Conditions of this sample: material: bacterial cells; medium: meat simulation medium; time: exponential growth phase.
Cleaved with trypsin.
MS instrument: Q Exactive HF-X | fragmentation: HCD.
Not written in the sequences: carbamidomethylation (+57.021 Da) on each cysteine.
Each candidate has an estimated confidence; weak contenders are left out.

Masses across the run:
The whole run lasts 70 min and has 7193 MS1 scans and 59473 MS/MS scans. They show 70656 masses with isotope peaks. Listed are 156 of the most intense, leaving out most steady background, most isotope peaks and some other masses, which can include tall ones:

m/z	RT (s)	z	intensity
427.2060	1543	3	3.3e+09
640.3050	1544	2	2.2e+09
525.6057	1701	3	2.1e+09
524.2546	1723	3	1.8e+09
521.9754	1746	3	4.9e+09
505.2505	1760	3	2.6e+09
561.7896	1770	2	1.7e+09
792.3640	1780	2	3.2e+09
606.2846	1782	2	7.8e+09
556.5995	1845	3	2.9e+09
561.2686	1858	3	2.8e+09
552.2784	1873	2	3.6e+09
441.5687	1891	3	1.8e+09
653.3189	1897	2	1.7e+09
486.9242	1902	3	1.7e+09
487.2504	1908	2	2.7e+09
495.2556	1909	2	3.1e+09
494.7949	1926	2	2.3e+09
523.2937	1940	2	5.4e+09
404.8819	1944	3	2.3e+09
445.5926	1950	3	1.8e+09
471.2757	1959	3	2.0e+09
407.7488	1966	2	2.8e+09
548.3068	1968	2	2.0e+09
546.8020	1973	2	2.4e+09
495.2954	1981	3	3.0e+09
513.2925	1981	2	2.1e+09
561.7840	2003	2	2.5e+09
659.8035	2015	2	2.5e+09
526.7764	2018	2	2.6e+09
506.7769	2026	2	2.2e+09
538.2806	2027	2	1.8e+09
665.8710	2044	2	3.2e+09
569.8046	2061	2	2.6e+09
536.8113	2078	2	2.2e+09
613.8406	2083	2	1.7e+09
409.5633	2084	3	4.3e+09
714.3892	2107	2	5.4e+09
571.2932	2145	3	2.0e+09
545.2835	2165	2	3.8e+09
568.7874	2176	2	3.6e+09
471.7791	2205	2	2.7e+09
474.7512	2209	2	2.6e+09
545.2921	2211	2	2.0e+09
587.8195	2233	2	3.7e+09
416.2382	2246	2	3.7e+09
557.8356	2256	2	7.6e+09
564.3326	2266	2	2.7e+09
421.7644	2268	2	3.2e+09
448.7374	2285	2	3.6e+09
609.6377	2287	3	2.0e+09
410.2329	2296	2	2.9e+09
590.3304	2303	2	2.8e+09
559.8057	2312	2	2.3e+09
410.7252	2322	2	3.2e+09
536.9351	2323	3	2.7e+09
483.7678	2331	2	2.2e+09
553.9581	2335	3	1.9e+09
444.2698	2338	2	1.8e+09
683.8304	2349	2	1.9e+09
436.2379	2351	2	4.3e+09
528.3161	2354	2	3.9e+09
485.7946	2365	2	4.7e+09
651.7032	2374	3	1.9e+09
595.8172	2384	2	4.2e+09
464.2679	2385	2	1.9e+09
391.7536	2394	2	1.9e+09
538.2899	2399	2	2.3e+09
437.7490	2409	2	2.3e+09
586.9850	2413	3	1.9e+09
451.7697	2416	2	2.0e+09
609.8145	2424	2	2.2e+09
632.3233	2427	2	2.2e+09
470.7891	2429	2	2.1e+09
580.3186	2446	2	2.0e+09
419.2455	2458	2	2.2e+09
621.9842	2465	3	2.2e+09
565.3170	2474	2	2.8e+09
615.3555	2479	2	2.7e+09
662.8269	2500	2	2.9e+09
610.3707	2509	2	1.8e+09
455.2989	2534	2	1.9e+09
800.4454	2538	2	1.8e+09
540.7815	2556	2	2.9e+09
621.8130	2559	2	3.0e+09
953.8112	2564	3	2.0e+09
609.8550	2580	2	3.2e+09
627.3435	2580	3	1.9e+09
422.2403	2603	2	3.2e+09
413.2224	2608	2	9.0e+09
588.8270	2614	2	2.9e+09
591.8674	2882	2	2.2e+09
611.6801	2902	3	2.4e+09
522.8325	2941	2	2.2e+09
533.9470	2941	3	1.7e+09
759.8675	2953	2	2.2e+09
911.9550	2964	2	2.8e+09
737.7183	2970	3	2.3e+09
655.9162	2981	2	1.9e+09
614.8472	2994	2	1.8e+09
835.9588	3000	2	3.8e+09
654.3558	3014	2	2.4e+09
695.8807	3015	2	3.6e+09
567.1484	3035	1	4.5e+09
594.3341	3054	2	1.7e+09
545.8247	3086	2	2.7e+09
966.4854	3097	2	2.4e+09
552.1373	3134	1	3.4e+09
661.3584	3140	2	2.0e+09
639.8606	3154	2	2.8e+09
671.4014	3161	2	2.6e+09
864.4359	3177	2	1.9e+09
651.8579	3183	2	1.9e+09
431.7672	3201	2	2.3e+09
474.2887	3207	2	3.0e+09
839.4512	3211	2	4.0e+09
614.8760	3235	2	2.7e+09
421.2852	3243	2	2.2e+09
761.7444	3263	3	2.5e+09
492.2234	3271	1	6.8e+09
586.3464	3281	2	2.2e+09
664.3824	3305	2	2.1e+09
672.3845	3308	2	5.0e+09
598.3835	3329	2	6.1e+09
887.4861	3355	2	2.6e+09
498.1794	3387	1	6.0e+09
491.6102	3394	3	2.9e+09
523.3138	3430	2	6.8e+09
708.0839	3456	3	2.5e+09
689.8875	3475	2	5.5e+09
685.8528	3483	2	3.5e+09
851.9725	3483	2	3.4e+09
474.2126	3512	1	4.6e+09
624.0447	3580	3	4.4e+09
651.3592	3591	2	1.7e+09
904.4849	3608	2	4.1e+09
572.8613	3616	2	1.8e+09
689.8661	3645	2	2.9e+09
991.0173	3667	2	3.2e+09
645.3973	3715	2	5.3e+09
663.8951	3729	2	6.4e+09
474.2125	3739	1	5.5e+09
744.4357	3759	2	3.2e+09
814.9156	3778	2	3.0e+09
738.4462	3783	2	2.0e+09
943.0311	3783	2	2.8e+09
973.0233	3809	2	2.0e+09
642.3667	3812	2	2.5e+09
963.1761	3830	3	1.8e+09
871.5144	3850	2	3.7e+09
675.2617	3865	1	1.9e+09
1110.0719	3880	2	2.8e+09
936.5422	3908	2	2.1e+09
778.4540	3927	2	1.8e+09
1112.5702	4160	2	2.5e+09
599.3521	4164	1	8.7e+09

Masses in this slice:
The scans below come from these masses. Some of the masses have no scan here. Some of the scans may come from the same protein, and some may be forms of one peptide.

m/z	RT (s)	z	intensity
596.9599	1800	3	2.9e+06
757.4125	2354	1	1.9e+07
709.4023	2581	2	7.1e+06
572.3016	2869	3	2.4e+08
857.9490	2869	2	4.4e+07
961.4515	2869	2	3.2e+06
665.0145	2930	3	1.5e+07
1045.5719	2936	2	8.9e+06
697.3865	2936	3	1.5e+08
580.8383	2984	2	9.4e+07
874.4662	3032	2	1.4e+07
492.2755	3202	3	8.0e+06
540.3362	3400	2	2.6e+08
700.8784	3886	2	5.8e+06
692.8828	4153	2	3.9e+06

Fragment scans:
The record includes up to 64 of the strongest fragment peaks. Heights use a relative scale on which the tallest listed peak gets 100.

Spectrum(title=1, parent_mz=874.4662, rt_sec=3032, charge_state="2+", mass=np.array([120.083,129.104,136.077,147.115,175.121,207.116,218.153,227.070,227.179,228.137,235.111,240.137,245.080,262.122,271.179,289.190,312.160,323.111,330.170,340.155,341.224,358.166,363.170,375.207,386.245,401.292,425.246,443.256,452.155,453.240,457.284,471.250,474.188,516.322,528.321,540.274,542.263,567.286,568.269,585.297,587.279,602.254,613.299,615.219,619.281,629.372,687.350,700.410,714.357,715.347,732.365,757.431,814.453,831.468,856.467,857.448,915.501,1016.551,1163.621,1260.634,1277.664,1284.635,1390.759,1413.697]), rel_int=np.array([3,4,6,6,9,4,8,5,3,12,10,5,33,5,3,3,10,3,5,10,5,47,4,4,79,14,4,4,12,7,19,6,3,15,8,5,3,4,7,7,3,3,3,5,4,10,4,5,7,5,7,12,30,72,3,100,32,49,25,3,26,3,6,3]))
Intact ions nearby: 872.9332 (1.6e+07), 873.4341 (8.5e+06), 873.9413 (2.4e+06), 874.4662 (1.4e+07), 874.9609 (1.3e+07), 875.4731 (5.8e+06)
Leading candidate: EDILNFTTGGATAAPAAK
Confidence: high
From: Dihydrolipoamide acetyltransferase component of pyruvate dehydrogenase complex (CKN69_11240, A0A7Z8G3R1)
Marked peaks: 147.115: y(1), 218.153: y(2), 289.190: y(3), 386.245: y(4), 457.284: y(5), 528.321: y(6), 629.372: y(7), 700.410: y(8), 757.431: y(9), 814.453: y(10), 915.501: y(11), 1016.551: y(12), 1163.621: y(13), 1277.664: y(14), 1390.759: y(15), 245.080: b(2), 358.166: b(3), 471.250: b(4), 585.297: b(5), 732.365: b(6), 129.104: y(1)-H2O, 271.179: y(3)-H2O, 1260.634: y(14)-NH3, 227.070: b(2)-H2O, 340.155: b(3)-H2O, 453.240: b(4)-H2O, 567.286: b(5)-H2O, 568.269: b(5)-NH3, 714.357: b(6)-H2O, 330.170: a(3), 443.256: a(4), 227.179: internal IL, 228.137: internal LN, 240.137: internal AAP, 262.122: internal NF, 341.224: internal ILN, 363.170: internal NFT, 375.207: internal LNF, 120.083: imm F

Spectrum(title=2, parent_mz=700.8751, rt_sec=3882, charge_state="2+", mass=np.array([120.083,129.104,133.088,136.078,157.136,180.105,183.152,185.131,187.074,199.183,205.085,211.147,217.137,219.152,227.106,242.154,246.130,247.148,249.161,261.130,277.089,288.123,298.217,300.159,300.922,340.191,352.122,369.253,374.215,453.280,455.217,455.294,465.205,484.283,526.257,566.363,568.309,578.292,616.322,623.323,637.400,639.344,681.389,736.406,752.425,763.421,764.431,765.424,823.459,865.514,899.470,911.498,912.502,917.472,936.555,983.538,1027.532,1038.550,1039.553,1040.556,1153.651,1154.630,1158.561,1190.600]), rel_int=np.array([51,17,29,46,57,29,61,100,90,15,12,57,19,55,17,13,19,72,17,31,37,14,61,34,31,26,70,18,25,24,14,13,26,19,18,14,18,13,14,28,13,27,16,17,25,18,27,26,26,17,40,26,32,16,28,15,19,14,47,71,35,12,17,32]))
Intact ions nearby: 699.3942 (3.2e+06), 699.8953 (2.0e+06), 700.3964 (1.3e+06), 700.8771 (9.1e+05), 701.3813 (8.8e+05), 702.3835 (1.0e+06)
Leading candidate: ALLADPELLLM(ox)EG
Confidence: high
From: Dihydrolipoamide acetyltransferase component of pyruvate dehydrogenase complex (CKN69_11240, A0A7Z8G3R1)
Marked peaks: 205.085: y(2), 352.122: y(3), 465.205: y(4), 578.292: y(5), 917.472: y(8), 185.131: b(2), 298.217: b(3), 369.253: b(4), 484.283: b(5), 823.459: b(8), 936.555: b(9), 187.074: y(2)-H2O, 288.123: y(3)-CH4SO, 899.470: y(8)-H2O, 157.136: a(2), 300.159: internal LAD, 340.191: internal PEL, 374.215: internal LLM(ox), 453.280: internal PELL, 455.217: internal DPEL, 566.363: internal PELLL

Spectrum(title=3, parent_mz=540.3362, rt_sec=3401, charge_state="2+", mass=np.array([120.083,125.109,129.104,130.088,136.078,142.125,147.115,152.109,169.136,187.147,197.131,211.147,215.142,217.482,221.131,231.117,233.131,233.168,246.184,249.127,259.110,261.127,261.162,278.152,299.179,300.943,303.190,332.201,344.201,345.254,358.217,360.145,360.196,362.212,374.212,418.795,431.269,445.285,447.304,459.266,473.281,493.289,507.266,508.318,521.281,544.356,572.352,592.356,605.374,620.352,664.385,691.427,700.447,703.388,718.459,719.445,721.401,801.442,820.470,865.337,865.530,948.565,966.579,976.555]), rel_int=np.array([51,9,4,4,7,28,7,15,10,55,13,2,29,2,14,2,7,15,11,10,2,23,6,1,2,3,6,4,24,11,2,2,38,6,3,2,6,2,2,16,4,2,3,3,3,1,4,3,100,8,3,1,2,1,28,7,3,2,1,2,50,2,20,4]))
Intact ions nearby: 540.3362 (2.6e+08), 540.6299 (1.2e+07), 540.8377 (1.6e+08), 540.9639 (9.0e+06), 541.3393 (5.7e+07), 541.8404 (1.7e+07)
Leading candidate: LTFLPYVVK
Confidence: very high
From: Dihydrolipoamide acetyltransferase component of pyruvate dehydrogenase complex (CKN69_11240, A0A7Z8G3R1)
Marked peaks: 147.115: y(1), 246.184: y(2), 345.254: y(3), 508.318: y(4), 605.374: y(5), 303.190: y(5)²⁺, 718.459: y(6), 865.530: y(7), 966.579: y(8), 215.142: b(2), 362.212: b(3), 572.352: b(5), 129.104: y(1)-H2O, 130.088: y(1)-NH3, 948.565: y(8)-H2O, 197.131: b(2)-H2O, 344.201: b(3)-H2O, 187.147: a(2), 544.356: a(5), 211.147: internal LP, 221.131: internal TF-CO, 231.117: internal TF-H2O, 233.131: internal PY-CO, 233.168: internal FL-CO, 249.127: internal TF, 261.127: internal PY, 261.162: internal FL, 358.217: internal FLP, 360.196: internal PYV, 374.212: internal LPY, 459.266: internal TFLP, 473.281: internal LPYV, 521.281: internal FLPY, 120.083: imm F, 136.078: imm Y

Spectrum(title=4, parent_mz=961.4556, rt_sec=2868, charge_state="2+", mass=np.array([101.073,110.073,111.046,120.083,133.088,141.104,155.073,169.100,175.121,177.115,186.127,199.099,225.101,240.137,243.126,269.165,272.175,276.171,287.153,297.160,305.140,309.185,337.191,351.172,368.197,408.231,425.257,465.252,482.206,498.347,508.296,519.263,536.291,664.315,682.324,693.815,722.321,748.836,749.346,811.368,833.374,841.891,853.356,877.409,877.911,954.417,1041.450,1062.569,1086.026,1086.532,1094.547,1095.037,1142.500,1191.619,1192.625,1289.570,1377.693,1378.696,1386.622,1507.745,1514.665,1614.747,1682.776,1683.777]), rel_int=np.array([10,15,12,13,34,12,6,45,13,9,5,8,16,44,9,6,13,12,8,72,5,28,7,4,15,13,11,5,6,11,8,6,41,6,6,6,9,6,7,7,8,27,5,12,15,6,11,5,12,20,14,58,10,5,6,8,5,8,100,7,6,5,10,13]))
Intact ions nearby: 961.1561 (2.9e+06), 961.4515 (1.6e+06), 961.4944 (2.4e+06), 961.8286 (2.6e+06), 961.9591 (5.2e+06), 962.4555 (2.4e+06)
Leading candidate: PAAPAQPFTSTMGEMETR
Confidence: very high
From: Dihydrolipoamide acetyltransferase component of pyruvate dehydrogenase complex (CKN69_11240, A0A7Z8G3R1)
Marked peaks: 175.121: y(1), 276.171: y(2), 722.321: y(6), 954.417: y(8), 1041.450: y(9), 1142.500: y(10), 1289.570: y(11), 1386.622: y(12), 693.815: y(12)²⁺, 1682.776: y(15), 841.891: y(15)²⁺, 877.409: y(16)²⁺, 169.100: b(2), 240.137: b(3), 337.191: b(4), 408.231: b(5), 536.291: b(6), 748.836: y(13)-H2O²⁺, 833.374: y(15)-NH3²⁺, 519.263: b(6)-NH3, 141.104: a(2), 508.296: a(6), 297.160: internal PAQ, 368.197: internal APAQ, 101.073: imm Q, 120.083: imm F, 877.911: y(16)²⁺ M+1, 1683.777: y(15) M+1

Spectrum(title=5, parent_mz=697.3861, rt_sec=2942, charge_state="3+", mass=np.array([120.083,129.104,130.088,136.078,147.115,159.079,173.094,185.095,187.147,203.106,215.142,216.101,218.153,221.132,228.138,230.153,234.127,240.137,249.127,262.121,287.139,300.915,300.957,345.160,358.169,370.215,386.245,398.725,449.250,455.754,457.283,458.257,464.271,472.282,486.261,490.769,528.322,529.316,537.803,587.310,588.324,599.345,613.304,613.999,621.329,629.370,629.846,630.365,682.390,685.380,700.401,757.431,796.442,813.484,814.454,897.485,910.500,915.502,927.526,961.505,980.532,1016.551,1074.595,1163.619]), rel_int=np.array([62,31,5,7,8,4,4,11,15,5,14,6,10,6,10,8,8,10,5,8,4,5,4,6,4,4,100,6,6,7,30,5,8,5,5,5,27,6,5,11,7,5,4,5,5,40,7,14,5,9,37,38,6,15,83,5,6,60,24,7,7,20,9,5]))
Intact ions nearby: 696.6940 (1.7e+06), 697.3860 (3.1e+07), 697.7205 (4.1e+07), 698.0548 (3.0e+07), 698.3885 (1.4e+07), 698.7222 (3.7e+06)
Against scan 1, this peptide measures about 342.22 Da heavier. Recurring here: scan 1's y(5), y(6), y(7), y(9), y(10), y(11), y(12) and y(13). Moved by the same mass: that scan's b(2) to 587.310 (b(5) here), b(3) to 700.401 (b(6) here), b(4) to 813.484 (b(7) here), b(5) to 927.526 (b(8) here), b(6) to 1074.595 (b(9) here).
Leading candidate: ITKEDILNFTTGGATAAPAAK
Confidence: very high
From: Dihydrolipoamide acetyltransferase component of pyruvate dehydrogenase complex (CKN69_11240, A0A7Z8G3R1)
Marked peaks: 147.115: y(1), 218.153: y(2), 386.245: y(4), 457.283: y(5), 528.322: y(6), 629.370: y(7), 757.431: y(9), 814.454: y(10), 915.502: y(11), 458.257: y(11)²⁺, 1016.551: y(12), 1163.619: y(13), 215.142: b(2), 472.282: b(4), 587.310: b(5), 700.401: b(6), 813.484: b(7), 927.526: b(8), 464.271: b(8)²⁺, 1074.595: b(9), 537.803: b(9)²⁺, 588.324: b(10)²⁺, 129.104: y(1)-H2O, 130.088: y(1)-NH3, 370.215: y(9)-H2O²⁺, 897.485: y(11)-H2O, 449.250: y(11)-H2O²⁺, 682.390: b(6)-H2O, 910.500: b(8)-NH3, 455.754: b(8)-NH3²⁺, 629.846: b(11)-H2O²⁺, 187.147: a(2), 159.079: internal TG, 173.094: internal AT, 185.095: internal TT-H2O, 203.106: internal TT, 216.101: internal TGG, 221.132: internal FT-CO, 228.138: internal LN, 230.153: internal TK, 234.127: internal NF-CO, 240.137: internal AAP, 249.127: internal FT, 262.121: internal NF, 287.139: internal TGGA, 358.169: internal EDI, 486.261: internal KEDI, 120.083: imm F

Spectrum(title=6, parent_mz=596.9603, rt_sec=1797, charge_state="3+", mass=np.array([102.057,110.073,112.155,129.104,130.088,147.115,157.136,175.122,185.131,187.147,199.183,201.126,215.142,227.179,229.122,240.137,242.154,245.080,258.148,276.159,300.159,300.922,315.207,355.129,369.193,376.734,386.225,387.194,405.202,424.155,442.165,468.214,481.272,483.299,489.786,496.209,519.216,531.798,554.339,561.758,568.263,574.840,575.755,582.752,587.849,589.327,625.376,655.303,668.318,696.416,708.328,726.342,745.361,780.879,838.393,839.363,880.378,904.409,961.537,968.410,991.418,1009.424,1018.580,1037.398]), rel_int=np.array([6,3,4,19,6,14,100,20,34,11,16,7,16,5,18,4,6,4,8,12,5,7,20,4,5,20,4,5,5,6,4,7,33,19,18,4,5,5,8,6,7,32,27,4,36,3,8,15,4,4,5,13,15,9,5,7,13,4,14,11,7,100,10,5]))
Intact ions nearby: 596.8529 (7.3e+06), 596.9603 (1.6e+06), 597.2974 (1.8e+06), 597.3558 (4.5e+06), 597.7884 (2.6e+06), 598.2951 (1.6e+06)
Leading candidate: IDAPGHEEDEAAAPAPAK
Confidence: very high
From: Dihydrolipoamide acetyltransferase component of pyruvate dehydrogenase complex (CKN69_11240, A0A7Z8G3R1)
Marked peaks: 147.115: y(1), 315.207: y(3), 483.299: y(5), 242.154: y(5)²⁺, 554.339: y(6), 625.376: y(7), 696.416: y(8), 668.318: y(13)²⁺, 745.361: y(15)²⁺, 780.879: y(16)²⁺, 838.393: y(17)²⁺, 229.122: b(2), 300.159: b(3), 582.752: b(11)²⁺, 129.104: y(1)-H2O, 130.088: y(1)-NH3, 201.126: a(2), 102.057: imm E, 110.073: imm H

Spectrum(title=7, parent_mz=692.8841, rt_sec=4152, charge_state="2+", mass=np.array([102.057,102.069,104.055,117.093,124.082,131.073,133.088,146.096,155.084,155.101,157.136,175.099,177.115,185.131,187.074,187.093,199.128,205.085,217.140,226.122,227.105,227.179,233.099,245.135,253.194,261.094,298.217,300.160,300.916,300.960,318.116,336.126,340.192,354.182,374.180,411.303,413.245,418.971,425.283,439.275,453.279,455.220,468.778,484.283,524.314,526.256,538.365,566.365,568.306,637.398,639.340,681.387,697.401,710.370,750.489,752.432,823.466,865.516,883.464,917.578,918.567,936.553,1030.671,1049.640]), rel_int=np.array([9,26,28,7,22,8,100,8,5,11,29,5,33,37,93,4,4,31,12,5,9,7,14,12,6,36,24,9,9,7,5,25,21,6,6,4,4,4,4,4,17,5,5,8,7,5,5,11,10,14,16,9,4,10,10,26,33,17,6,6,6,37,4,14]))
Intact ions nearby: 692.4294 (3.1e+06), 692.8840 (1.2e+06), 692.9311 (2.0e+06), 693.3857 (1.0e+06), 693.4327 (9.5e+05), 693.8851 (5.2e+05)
Compared with scan 2, the neutral mass is about 15.98 Da lighter. Recurring here: scan 2's b(2), b(3), b(5), b(8), b(9) and y(2).
Leading candidate: ALLADPELLLMEG
Confidence: very high
From: Dihydrolipoamide acetyltransferase component of pyruvate dehydrogenase complex (CKN69_11240, A0A7Z8G3R1)
Marked peaks: 205.085: y(2), 336.126: y(3), 185.131: b(2), 298.217: b(3), 484.283: b(5), 823.466: b(8), 936.553: b(9), 1049.640: b(10), 187.074: y(2)-H2O, 318.116: y(3)-H2O, 883.464: y(8)-H2O, 157.136: a(2), 300.160: internal LAD, 340.192: internal PEL, 374.180: internal LME, 413.245: internal LLAD, 453.279: internal PELL, 455.220: internal DPEL, 566.365: internal PELLL, 697.401: internal PELLLM, 102.057: imm E, 104.055: imm M

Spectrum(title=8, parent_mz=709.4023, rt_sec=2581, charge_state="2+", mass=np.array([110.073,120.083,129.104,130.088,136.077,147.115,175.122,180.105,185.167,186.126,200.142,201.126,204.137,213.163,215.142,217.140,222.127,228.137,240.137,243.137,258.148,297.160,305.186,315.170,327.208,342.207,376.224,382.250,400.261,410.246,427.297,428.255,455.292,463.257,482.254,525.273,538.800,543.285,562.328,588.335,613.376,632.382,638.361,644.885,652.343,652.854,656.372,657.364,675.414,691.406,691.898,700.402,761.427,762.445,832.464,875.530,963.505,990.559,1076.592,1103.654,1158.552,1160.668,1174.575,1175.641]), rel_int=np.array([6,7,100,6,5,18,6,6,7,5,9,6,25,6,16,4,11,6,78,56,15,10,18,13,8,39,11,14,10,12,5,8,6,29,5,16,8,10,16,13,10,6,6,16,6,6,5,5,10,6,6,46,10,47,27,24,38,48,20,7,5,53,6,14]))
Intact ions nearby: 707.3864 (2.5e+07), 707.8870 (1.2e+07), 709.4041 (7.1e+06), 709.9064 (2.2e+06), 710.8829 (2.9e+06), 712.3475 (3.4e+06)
Leading candidate: EKGIDISLVSATGK
Confidence: high
From: Dihydrolipoamide acetyltransferase component of pyruvate dehydrogenase complex (CKN69_11240, A0A7Z8G3R1)
Marked peaks: 147.115: y(1), 204.137: y(2), 305.186: y(3), 376.224: y(4), 463.257: y(5), 562.328: y(6), 675.414: y(7), 762.445: y(8), 875.530: y(9), 990.559: y(10), 1103.654: y(11), 1160.668: y(12), 644.885: y(13)²⁺, 258.148: b(2), 315.170: b(3), 428.255: b(4), 543.285: b(5), 656.372: b(6), 129.104: y(1)-H2O, 130.088: y(1)-NH3, 186.126: y(2)-H2O, 240.137: b(2)-H2O, 297.160: b(3)-H2O, 410.246: b(4)-H2O, 525.273: b(5)-H2O, 638.361: b(6)-H2O, 400.261: a(4), 700.402: parent-H2O²⁺, 185.167: internal LV-CO, 201.126: internal IS, 213.163: internal LV, 342.207: internal IDI

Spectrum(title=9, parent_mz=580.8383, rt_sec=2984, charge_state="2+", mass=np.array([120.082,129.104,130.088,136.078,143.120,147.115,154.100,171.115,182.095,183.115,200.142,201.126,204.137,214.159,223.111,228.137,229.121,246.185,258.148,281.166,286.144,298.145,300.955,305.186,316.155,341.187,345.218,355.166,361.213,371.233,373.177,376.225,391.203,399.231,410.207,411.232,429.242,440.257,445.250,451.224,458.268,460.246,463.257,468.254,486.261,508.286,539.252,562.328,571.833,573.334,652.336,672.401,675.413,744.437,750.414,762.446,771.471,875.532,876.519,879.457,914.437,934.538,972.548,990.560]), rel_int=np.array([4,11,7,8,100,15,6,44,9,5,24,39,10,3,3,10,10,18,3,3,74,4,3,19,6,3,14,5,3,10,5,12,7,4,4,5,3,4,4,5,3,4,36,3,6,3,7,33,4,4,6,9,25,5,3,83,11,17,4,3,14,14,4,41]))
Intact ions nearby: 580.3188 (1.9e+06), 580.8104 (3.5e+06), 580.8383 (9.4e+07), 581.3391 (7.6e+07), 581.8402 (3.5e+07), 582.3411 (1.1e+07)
Compared with scan 8, the neutral mass is about 257.13 Da lighter. The peaks in common include scan 8's y(3), y(4), y(5), y(6), y(7), y(8), y(9) and y(10).
Leading candidate: GIDISLVSATGK
Confidence: very high
From: Dihydrolipoamide acetyltransferase component of pyruvate dehydrogenase complex (CKN69_11240, A0A7Z8G3R1)
Marked peaks: 147.115: y(1), 204.137: y(2), 305.186: y(3), 376.225: y(4), 463.257: y(5), 562.328: y(6), 675.413: y(7), 762.446: y(8), 875.532: y(9), 990.560: y(10), 171.115: b(2), 286.144: b(3), 399.231: b(4), 486.261: b(5), 129.104: y(1)-H2O, 130.088: y(1)-NH3, 445.250: y(5)-H2O, 744.437: y(8)-H2O, 972.548: y(10)-H2O, 468.254: b(5)-H2O, 143.120: a(2), 258.148: a(3), 371.233: a(4), 458.268: a(5), 571.833: parent-H2O²⁺, 183.115: internal IS-H2O, 201.126: internal IS, 229.121: internal ID, 298.145: internal DIS-H2O, 316.155: internal DIS, 429.242: internal IDIS

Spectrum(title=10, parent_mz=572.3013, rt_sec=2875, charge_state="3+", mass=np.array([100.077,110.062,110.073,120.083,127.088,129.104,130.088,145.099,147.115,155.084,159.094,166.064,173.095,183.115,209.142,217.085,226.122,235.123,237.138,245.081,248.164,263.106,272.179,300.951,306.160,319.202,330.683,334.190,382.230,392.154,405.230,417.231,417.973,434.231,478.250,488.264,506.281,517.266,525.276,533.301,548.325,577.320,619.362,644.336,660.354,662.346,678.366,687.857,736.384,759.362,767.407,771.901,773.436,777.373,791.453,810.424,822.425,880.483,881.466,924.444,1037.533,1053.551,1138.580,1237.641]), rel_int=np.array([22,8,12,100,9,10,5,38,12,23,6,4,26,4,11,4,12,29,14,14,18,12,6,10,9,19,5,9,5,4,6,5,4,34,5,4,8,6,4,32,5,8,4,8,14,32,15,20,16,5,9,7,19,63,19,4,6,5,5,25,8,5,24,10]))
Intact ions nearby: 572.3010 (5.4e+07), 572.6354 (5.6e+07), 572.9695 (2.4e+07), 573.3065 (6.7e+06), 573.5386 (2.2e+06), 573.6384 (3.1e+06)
Leading candidate: ATAPHVTLFDEVDATK
Confidence: very high
From: Dihydrolipoamide acetyltransferase component of pyruvate dehydrogenase complex (CKN69_11240, A0A7Z8G3R1)
Marked peaks: 147.115: y(1), 248.164: y(2), 319.202: y(3), 434.231: y(4), 533.301: y(5), 662.346: y(6), 777.373: y(7), 924.444: y(8), 1037.533: y(9), 1138.580: y(10), 1237.641: y(11), 687.857: y(12)²⁺, 736.384: y(13)²⁺, 771.901: y(14)²⁺, 822.425: y(15)²⁺, 173.095: b(2), 478.250: b(5), 577.320: b(6), 678.366: b(7), 791.453: b(8), 1053.551: b(10), 129.104: y(1)-H2O, 130.088: y(1)-NH3, 644.336: y(6)-H2O, 759.362: y(7)-H2O, 155.084: b(2)-H2O, 226.122: b(3)-H2O, 660.354: b(7)-H2O, 330.683: b(7)-H2O²⁺, 773.436: b(8)-H2O, 145.099: a(2), 209.142: internal HV-CO, 217.085: internal DE-CO, 235.123: internal PH, 237.138: internal HV, 245.081: internal DE, 263.106: internal FD, 306.160: internal APH, 334.190: internal PHV, 392.154: internal FDE, 405.230: internal APHV, 548.325: internal PHVTL, 110.073: imm H, 120.083: imm F

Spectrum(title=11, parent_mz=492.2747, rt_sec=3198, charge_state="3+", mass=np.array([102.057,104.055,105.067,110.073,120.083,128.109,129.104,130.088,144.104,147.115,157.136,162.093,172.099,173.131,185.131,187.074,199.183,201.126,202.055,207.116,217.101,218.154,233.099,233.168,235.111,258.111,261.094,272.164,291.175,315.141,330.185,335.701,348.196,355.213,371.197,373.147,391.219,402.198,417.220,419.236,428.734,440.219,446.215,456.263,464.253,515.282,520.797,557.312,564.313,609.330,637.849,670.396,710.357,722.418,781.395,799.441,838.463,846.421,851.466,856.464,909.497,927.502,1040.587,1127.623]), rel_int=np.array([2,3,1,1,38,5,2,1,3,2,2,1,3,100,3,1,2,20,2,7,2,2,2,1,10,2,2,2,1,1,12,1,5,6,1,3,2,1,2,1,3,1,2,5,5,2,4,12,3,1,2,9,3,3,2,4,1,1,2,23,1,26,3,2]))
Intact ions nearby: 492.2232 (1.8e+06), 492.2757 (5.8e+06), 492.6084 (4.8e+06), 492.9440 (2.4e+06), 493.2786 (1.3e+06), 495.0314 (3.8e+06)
Leading candidate: SIFSIAGEITTHAK
Confidence: very high
From: Dihydrolipoamide acetyltransferase component of pyruvate dehydrogenase complex (CKN69_11240, A0A7Z8G3R1)
Marked peaks: 147.115: y(1), 218.154: y(2), 355.213: y(3), 456.263: y(4), 557.312: y(5), 670.396: y(6), 335.701: y(6)²⁺, 799.441: y(7), 856.464: y(8), 428.734: y(8)²⁺, 927.502: y(9), 464.253: y(9)²⁺, 1040.587: y(10), 520.797: y(10)²⁺, 1127.623: y(11), 564.313: y(11)²⁺, 637.849: y(12)²⁺, 201.126: b(2), 348.196: b(3), 129.104: y(1)-H2O, 130.088: y(1)-NH3, 391.219: y(7)-H2O²⁺, 909.497: y(9)-H2O, 330.185: b(3)-H2O, 417.220: b(4)-H2O, 173.131: a(2), 157.136: internal IA-CO, 185.131: internal IA, 187.074: internal GE, 207.116: internal FS-CO, 217.101: internal FS-H2O, 235.111: internal FS, 258.111: internal AGE, 272.164: internal SIA, 371.197: internal IAGE, 419.236: internal FSIA, 102.057: imm E, 110.073: imm H, 120.083: imm F

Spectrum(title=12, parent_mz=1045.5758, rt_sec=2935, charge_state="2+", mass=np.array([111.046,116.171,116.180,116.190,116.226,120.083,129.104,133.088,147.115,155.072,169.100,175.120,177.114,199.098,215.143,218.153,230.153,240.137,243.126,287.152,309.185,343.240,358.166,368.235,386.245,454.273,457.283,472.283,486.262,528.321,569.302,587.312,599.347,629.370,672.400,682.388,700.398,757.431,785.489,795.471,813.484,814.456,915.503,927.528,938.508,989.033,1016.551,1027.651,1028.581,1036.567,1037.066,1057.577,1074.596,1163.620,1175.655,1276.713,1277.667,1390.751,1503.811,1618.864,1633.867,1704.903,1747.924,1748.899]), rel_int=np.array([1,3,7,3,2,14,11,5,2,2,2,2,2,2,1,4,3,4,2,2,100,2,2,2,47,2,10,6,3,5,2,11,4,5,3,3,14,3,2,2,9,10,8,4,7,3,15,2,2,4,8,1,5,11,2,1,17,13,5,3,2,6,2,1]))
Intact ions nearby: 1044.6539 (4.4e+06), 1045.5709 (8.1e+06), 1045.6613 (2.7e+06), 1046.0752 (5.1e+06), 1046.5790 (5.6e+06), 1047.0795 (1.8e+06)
The same neutral mass as scan 5, at another charge and at about the same time. The peaks in common include scan 5's y(5), y(6), y(7), y(9), y(10), y(11), y(12) and y(13).
Leading candidate: ITKEDILNFTTGGATAAPAAK
Confidence: high
From: Dihydrolipoamide acetyltransferase component of pyruvate dehydrogenase complex (CKN69_11240, A0A7Z8G3R1)
Marked peaks: 147.115: y(1), 218.153: y(2), 386.245: y(4), 457.283: y(5), 528.321: y(6), 629.370: y(7), 757.431: y(9), 814.456: y(10), 915.503: y(11), 1016.551: y(12), 1163.620: y(13), 1277.667: y(14), 1390.751: y(15), 1618.864: y(17), 1747.924: y(18), 938.508: y(19)²⁺, 989.033: y(20)²⁺, 215.143: b(2), 343.240: b(3), 472.283: b(4), 587.312: b(5), 700.398: b(6), 813.484: b(7), 927.528: b(8), 1074.596: b(9), 1175.655: b(10), 1633.867: b(16), 1704.903: b(17), 129.104: y(1)-H2O, 368.235: y(4)-H2O, 454.273: b(4)-H2O, 569.302: b(5)-H2O, 682.388: b(6)-H2O, 795.471: b(7)-H2O, 1057.577: b(9)-NH3, 672.400: a(6), 785.489: a(7), 1036.567: parent-H2O²⁺, 1037.066: parent-NH3²⁺, 169.100: internal AP, 230.153: internal TK, 240.137: internal AAP, 358.166: internal EDI, 486.262: internal KEDI, 120.083: imm F

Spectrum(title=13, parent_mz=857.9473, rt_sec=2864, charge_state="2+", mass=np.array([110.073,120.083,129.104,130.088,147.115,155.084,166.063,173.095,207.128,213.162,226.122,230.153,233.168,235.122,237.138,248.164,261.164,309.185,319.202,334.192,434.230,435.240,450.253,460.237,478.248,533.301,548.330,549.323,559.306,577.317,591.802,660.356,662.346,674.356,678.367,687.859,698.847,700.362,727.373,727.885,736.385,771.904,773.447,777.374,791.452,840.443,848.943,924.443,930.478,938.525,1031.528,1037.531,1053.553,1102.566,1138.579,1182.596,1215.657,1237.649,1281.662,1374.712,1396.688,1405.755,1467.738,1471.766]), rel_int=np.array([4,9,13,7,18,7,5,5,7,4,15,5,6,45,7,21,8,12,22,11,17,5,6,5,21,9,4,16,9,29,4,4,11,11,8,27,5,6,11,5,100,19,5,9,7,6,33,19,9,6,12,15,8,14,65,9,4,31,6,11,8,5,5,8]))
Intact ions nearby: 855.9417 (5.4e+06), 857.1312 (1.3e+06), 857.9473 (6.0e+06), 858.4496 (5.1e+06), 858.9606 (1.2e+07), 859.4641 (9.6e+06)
Same neutral mass as scan 10, in a different charge state and at about the same time. Recurring here: that scan's y(7), y(8), y(9), y(10), y(11), y(12)²⁺, y(13)²⁺ and y(14)²⁺.
Leading candidate: ATAPHVTLFDEVDATK
Confidence: very high
From: Dihydrolipoamide acetyltransferase component of pyruvate dehydrogenase complex (CKN69_11240, A0A7Z8G3R1)
Marked peaks: 147.115: y(1), 248.164: y(2), 319.202: y(3), 434.230: y(4), 533.301: y(5), 662.346: y(6), 777.374: y(7), 924.443: y(8), 1037.531: y(9), 1138.579: y(10), 1237.649: y(11), 1374.712: y(12), 687.859: y(12)²⁺, 1471.766: y(13), 736.385: y(13)²⁺, 771.904: y(14)²⁺, 173.095: b(2), 478.248: b(5), 577.317: b(6), 678.367: b(7), 791.452: b(8), 938.525: b(9), 1053.553: b(10), 1182.596: b(11), 591.802: b(11)²⁺, 1281.662: b(12), 1396.688: b(13), 698.847: b(13)²⁺, 1467.738: b(14), 129.104: y(1)-H2O, 130.088: y(1)-NH3, 230.153: y(2)-H2O, 727.373: y(13)-H2O²⁺, 155.084: b(2)-H2O, 226.122: b(3)-H2O, 460.237: b(5)-H2O, 559.306: b(6)-H2O, 660.356: b(7)-H2O, 773.447: b(8)-H2O, 450.253: a(5), 549.323: a(6), 848.943: parent-H2O²⁺, 207.128: internal PH-CO, 233.168: internal LF-CO, 235.122: internal PH, 237.138: internal HV, 261.164: internal LF, 334.192: internal PHV, 435.240: internal PHVT, 548.330: internal PHVTL, 110.073: imm H, 120.083: imm F

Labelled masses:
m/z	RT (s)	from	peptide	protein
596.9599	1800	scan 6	IDAPGHEEDEAAAPAPAK	Dihydrolipoamide acetyltransferase component of pyruvate dehydrogenase complex (A0A7Z8G3R1)
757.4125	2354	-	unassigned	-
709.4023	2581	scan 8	EKGIDISLVSATGK	Dihydrolipoamide acetyltransferase component of pyruvate dehydrogenase complex (A0A7Z8G3R1)
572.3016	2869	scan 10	ATAPHVTLFDEVDATK	Dihydrolipoamide acetyltransferase component of pyruvate dehydrogenase complex (A0A7Z8G3R1)
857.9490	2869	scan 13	ATAPHVTLFDEVDATK	Dihydrolipoamide acetyltransferase component of pyruvate dehydrogenase complex (A0A7Z8G3R1)
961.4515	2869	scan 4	PAAPAQPFTSTMGEMETR	Dihydrolipoamide acetyltransferase component of pyruvate dehydrogenase complex (A0A7Z8G3R1)
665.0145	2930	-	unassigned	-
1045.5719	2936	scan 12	ITKEDILNFTTGGATAAPAAK	Dihydrolipoamide acetyltransferase component of pyruvate dehydrogenase complex (A0A7Z8G3R1)
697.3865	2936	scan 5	ITKEDILNFTTGGATAAPAAK	Dihydrolipoamide acetyltransferase component of pyruvate dehydrogenase complex (A0A7Z8G3R1)
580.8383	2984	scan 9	GIDISLVSATGK	Dihydrolipoamide acetyltransferase component of pyruvate dehydrogenase complex (A0A7Z8G3R1)
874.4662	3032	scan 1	EDILNFTTGGATAAPAAK	Dihydrolipoamide acetyltransferase component of pyruvate dehydrogenase complex (A0A7Z8G3R1)
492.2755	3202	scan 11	SIFSIAGEITTHAK	Dihydrolipoamide acetyltransferase component of pyruvate dehydrogenase complex (A0A7Z8G3R1)
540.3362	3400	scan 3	LTFLPYVVK	Dihydrolipoamide acetyltransferase component of pyruvate dehydrogenase complex (A0A7Z8G3R1)
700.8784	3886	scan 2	ALLADPELLLM(ox)EG	Dihydrolipoamide acetyltransferase component of pyruvate dehydrogenase complex (A0A7Z8G3R1)
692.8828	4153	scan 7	ALLADPELLLMEG	Dihydrolipoamide acetyltransferase component of pyruvate dehydrogenase complex (A0A7Z8G3R1)

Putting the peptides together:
- Scans 1, 2, 3, 4, 5, 6, 7, 8, 9, 10, 11, 12 and 13: 10 peptides of Dihydrolipoamide acetyltransferase component of pyruvate dehydrogenase complex (CKN69_11240, A0A7Z8G3R1). These scans cover residues 76-93, 247-260, 264-284, 301-318, 337-352, 371-379, 432-445 and 535-547 of its 547 residues.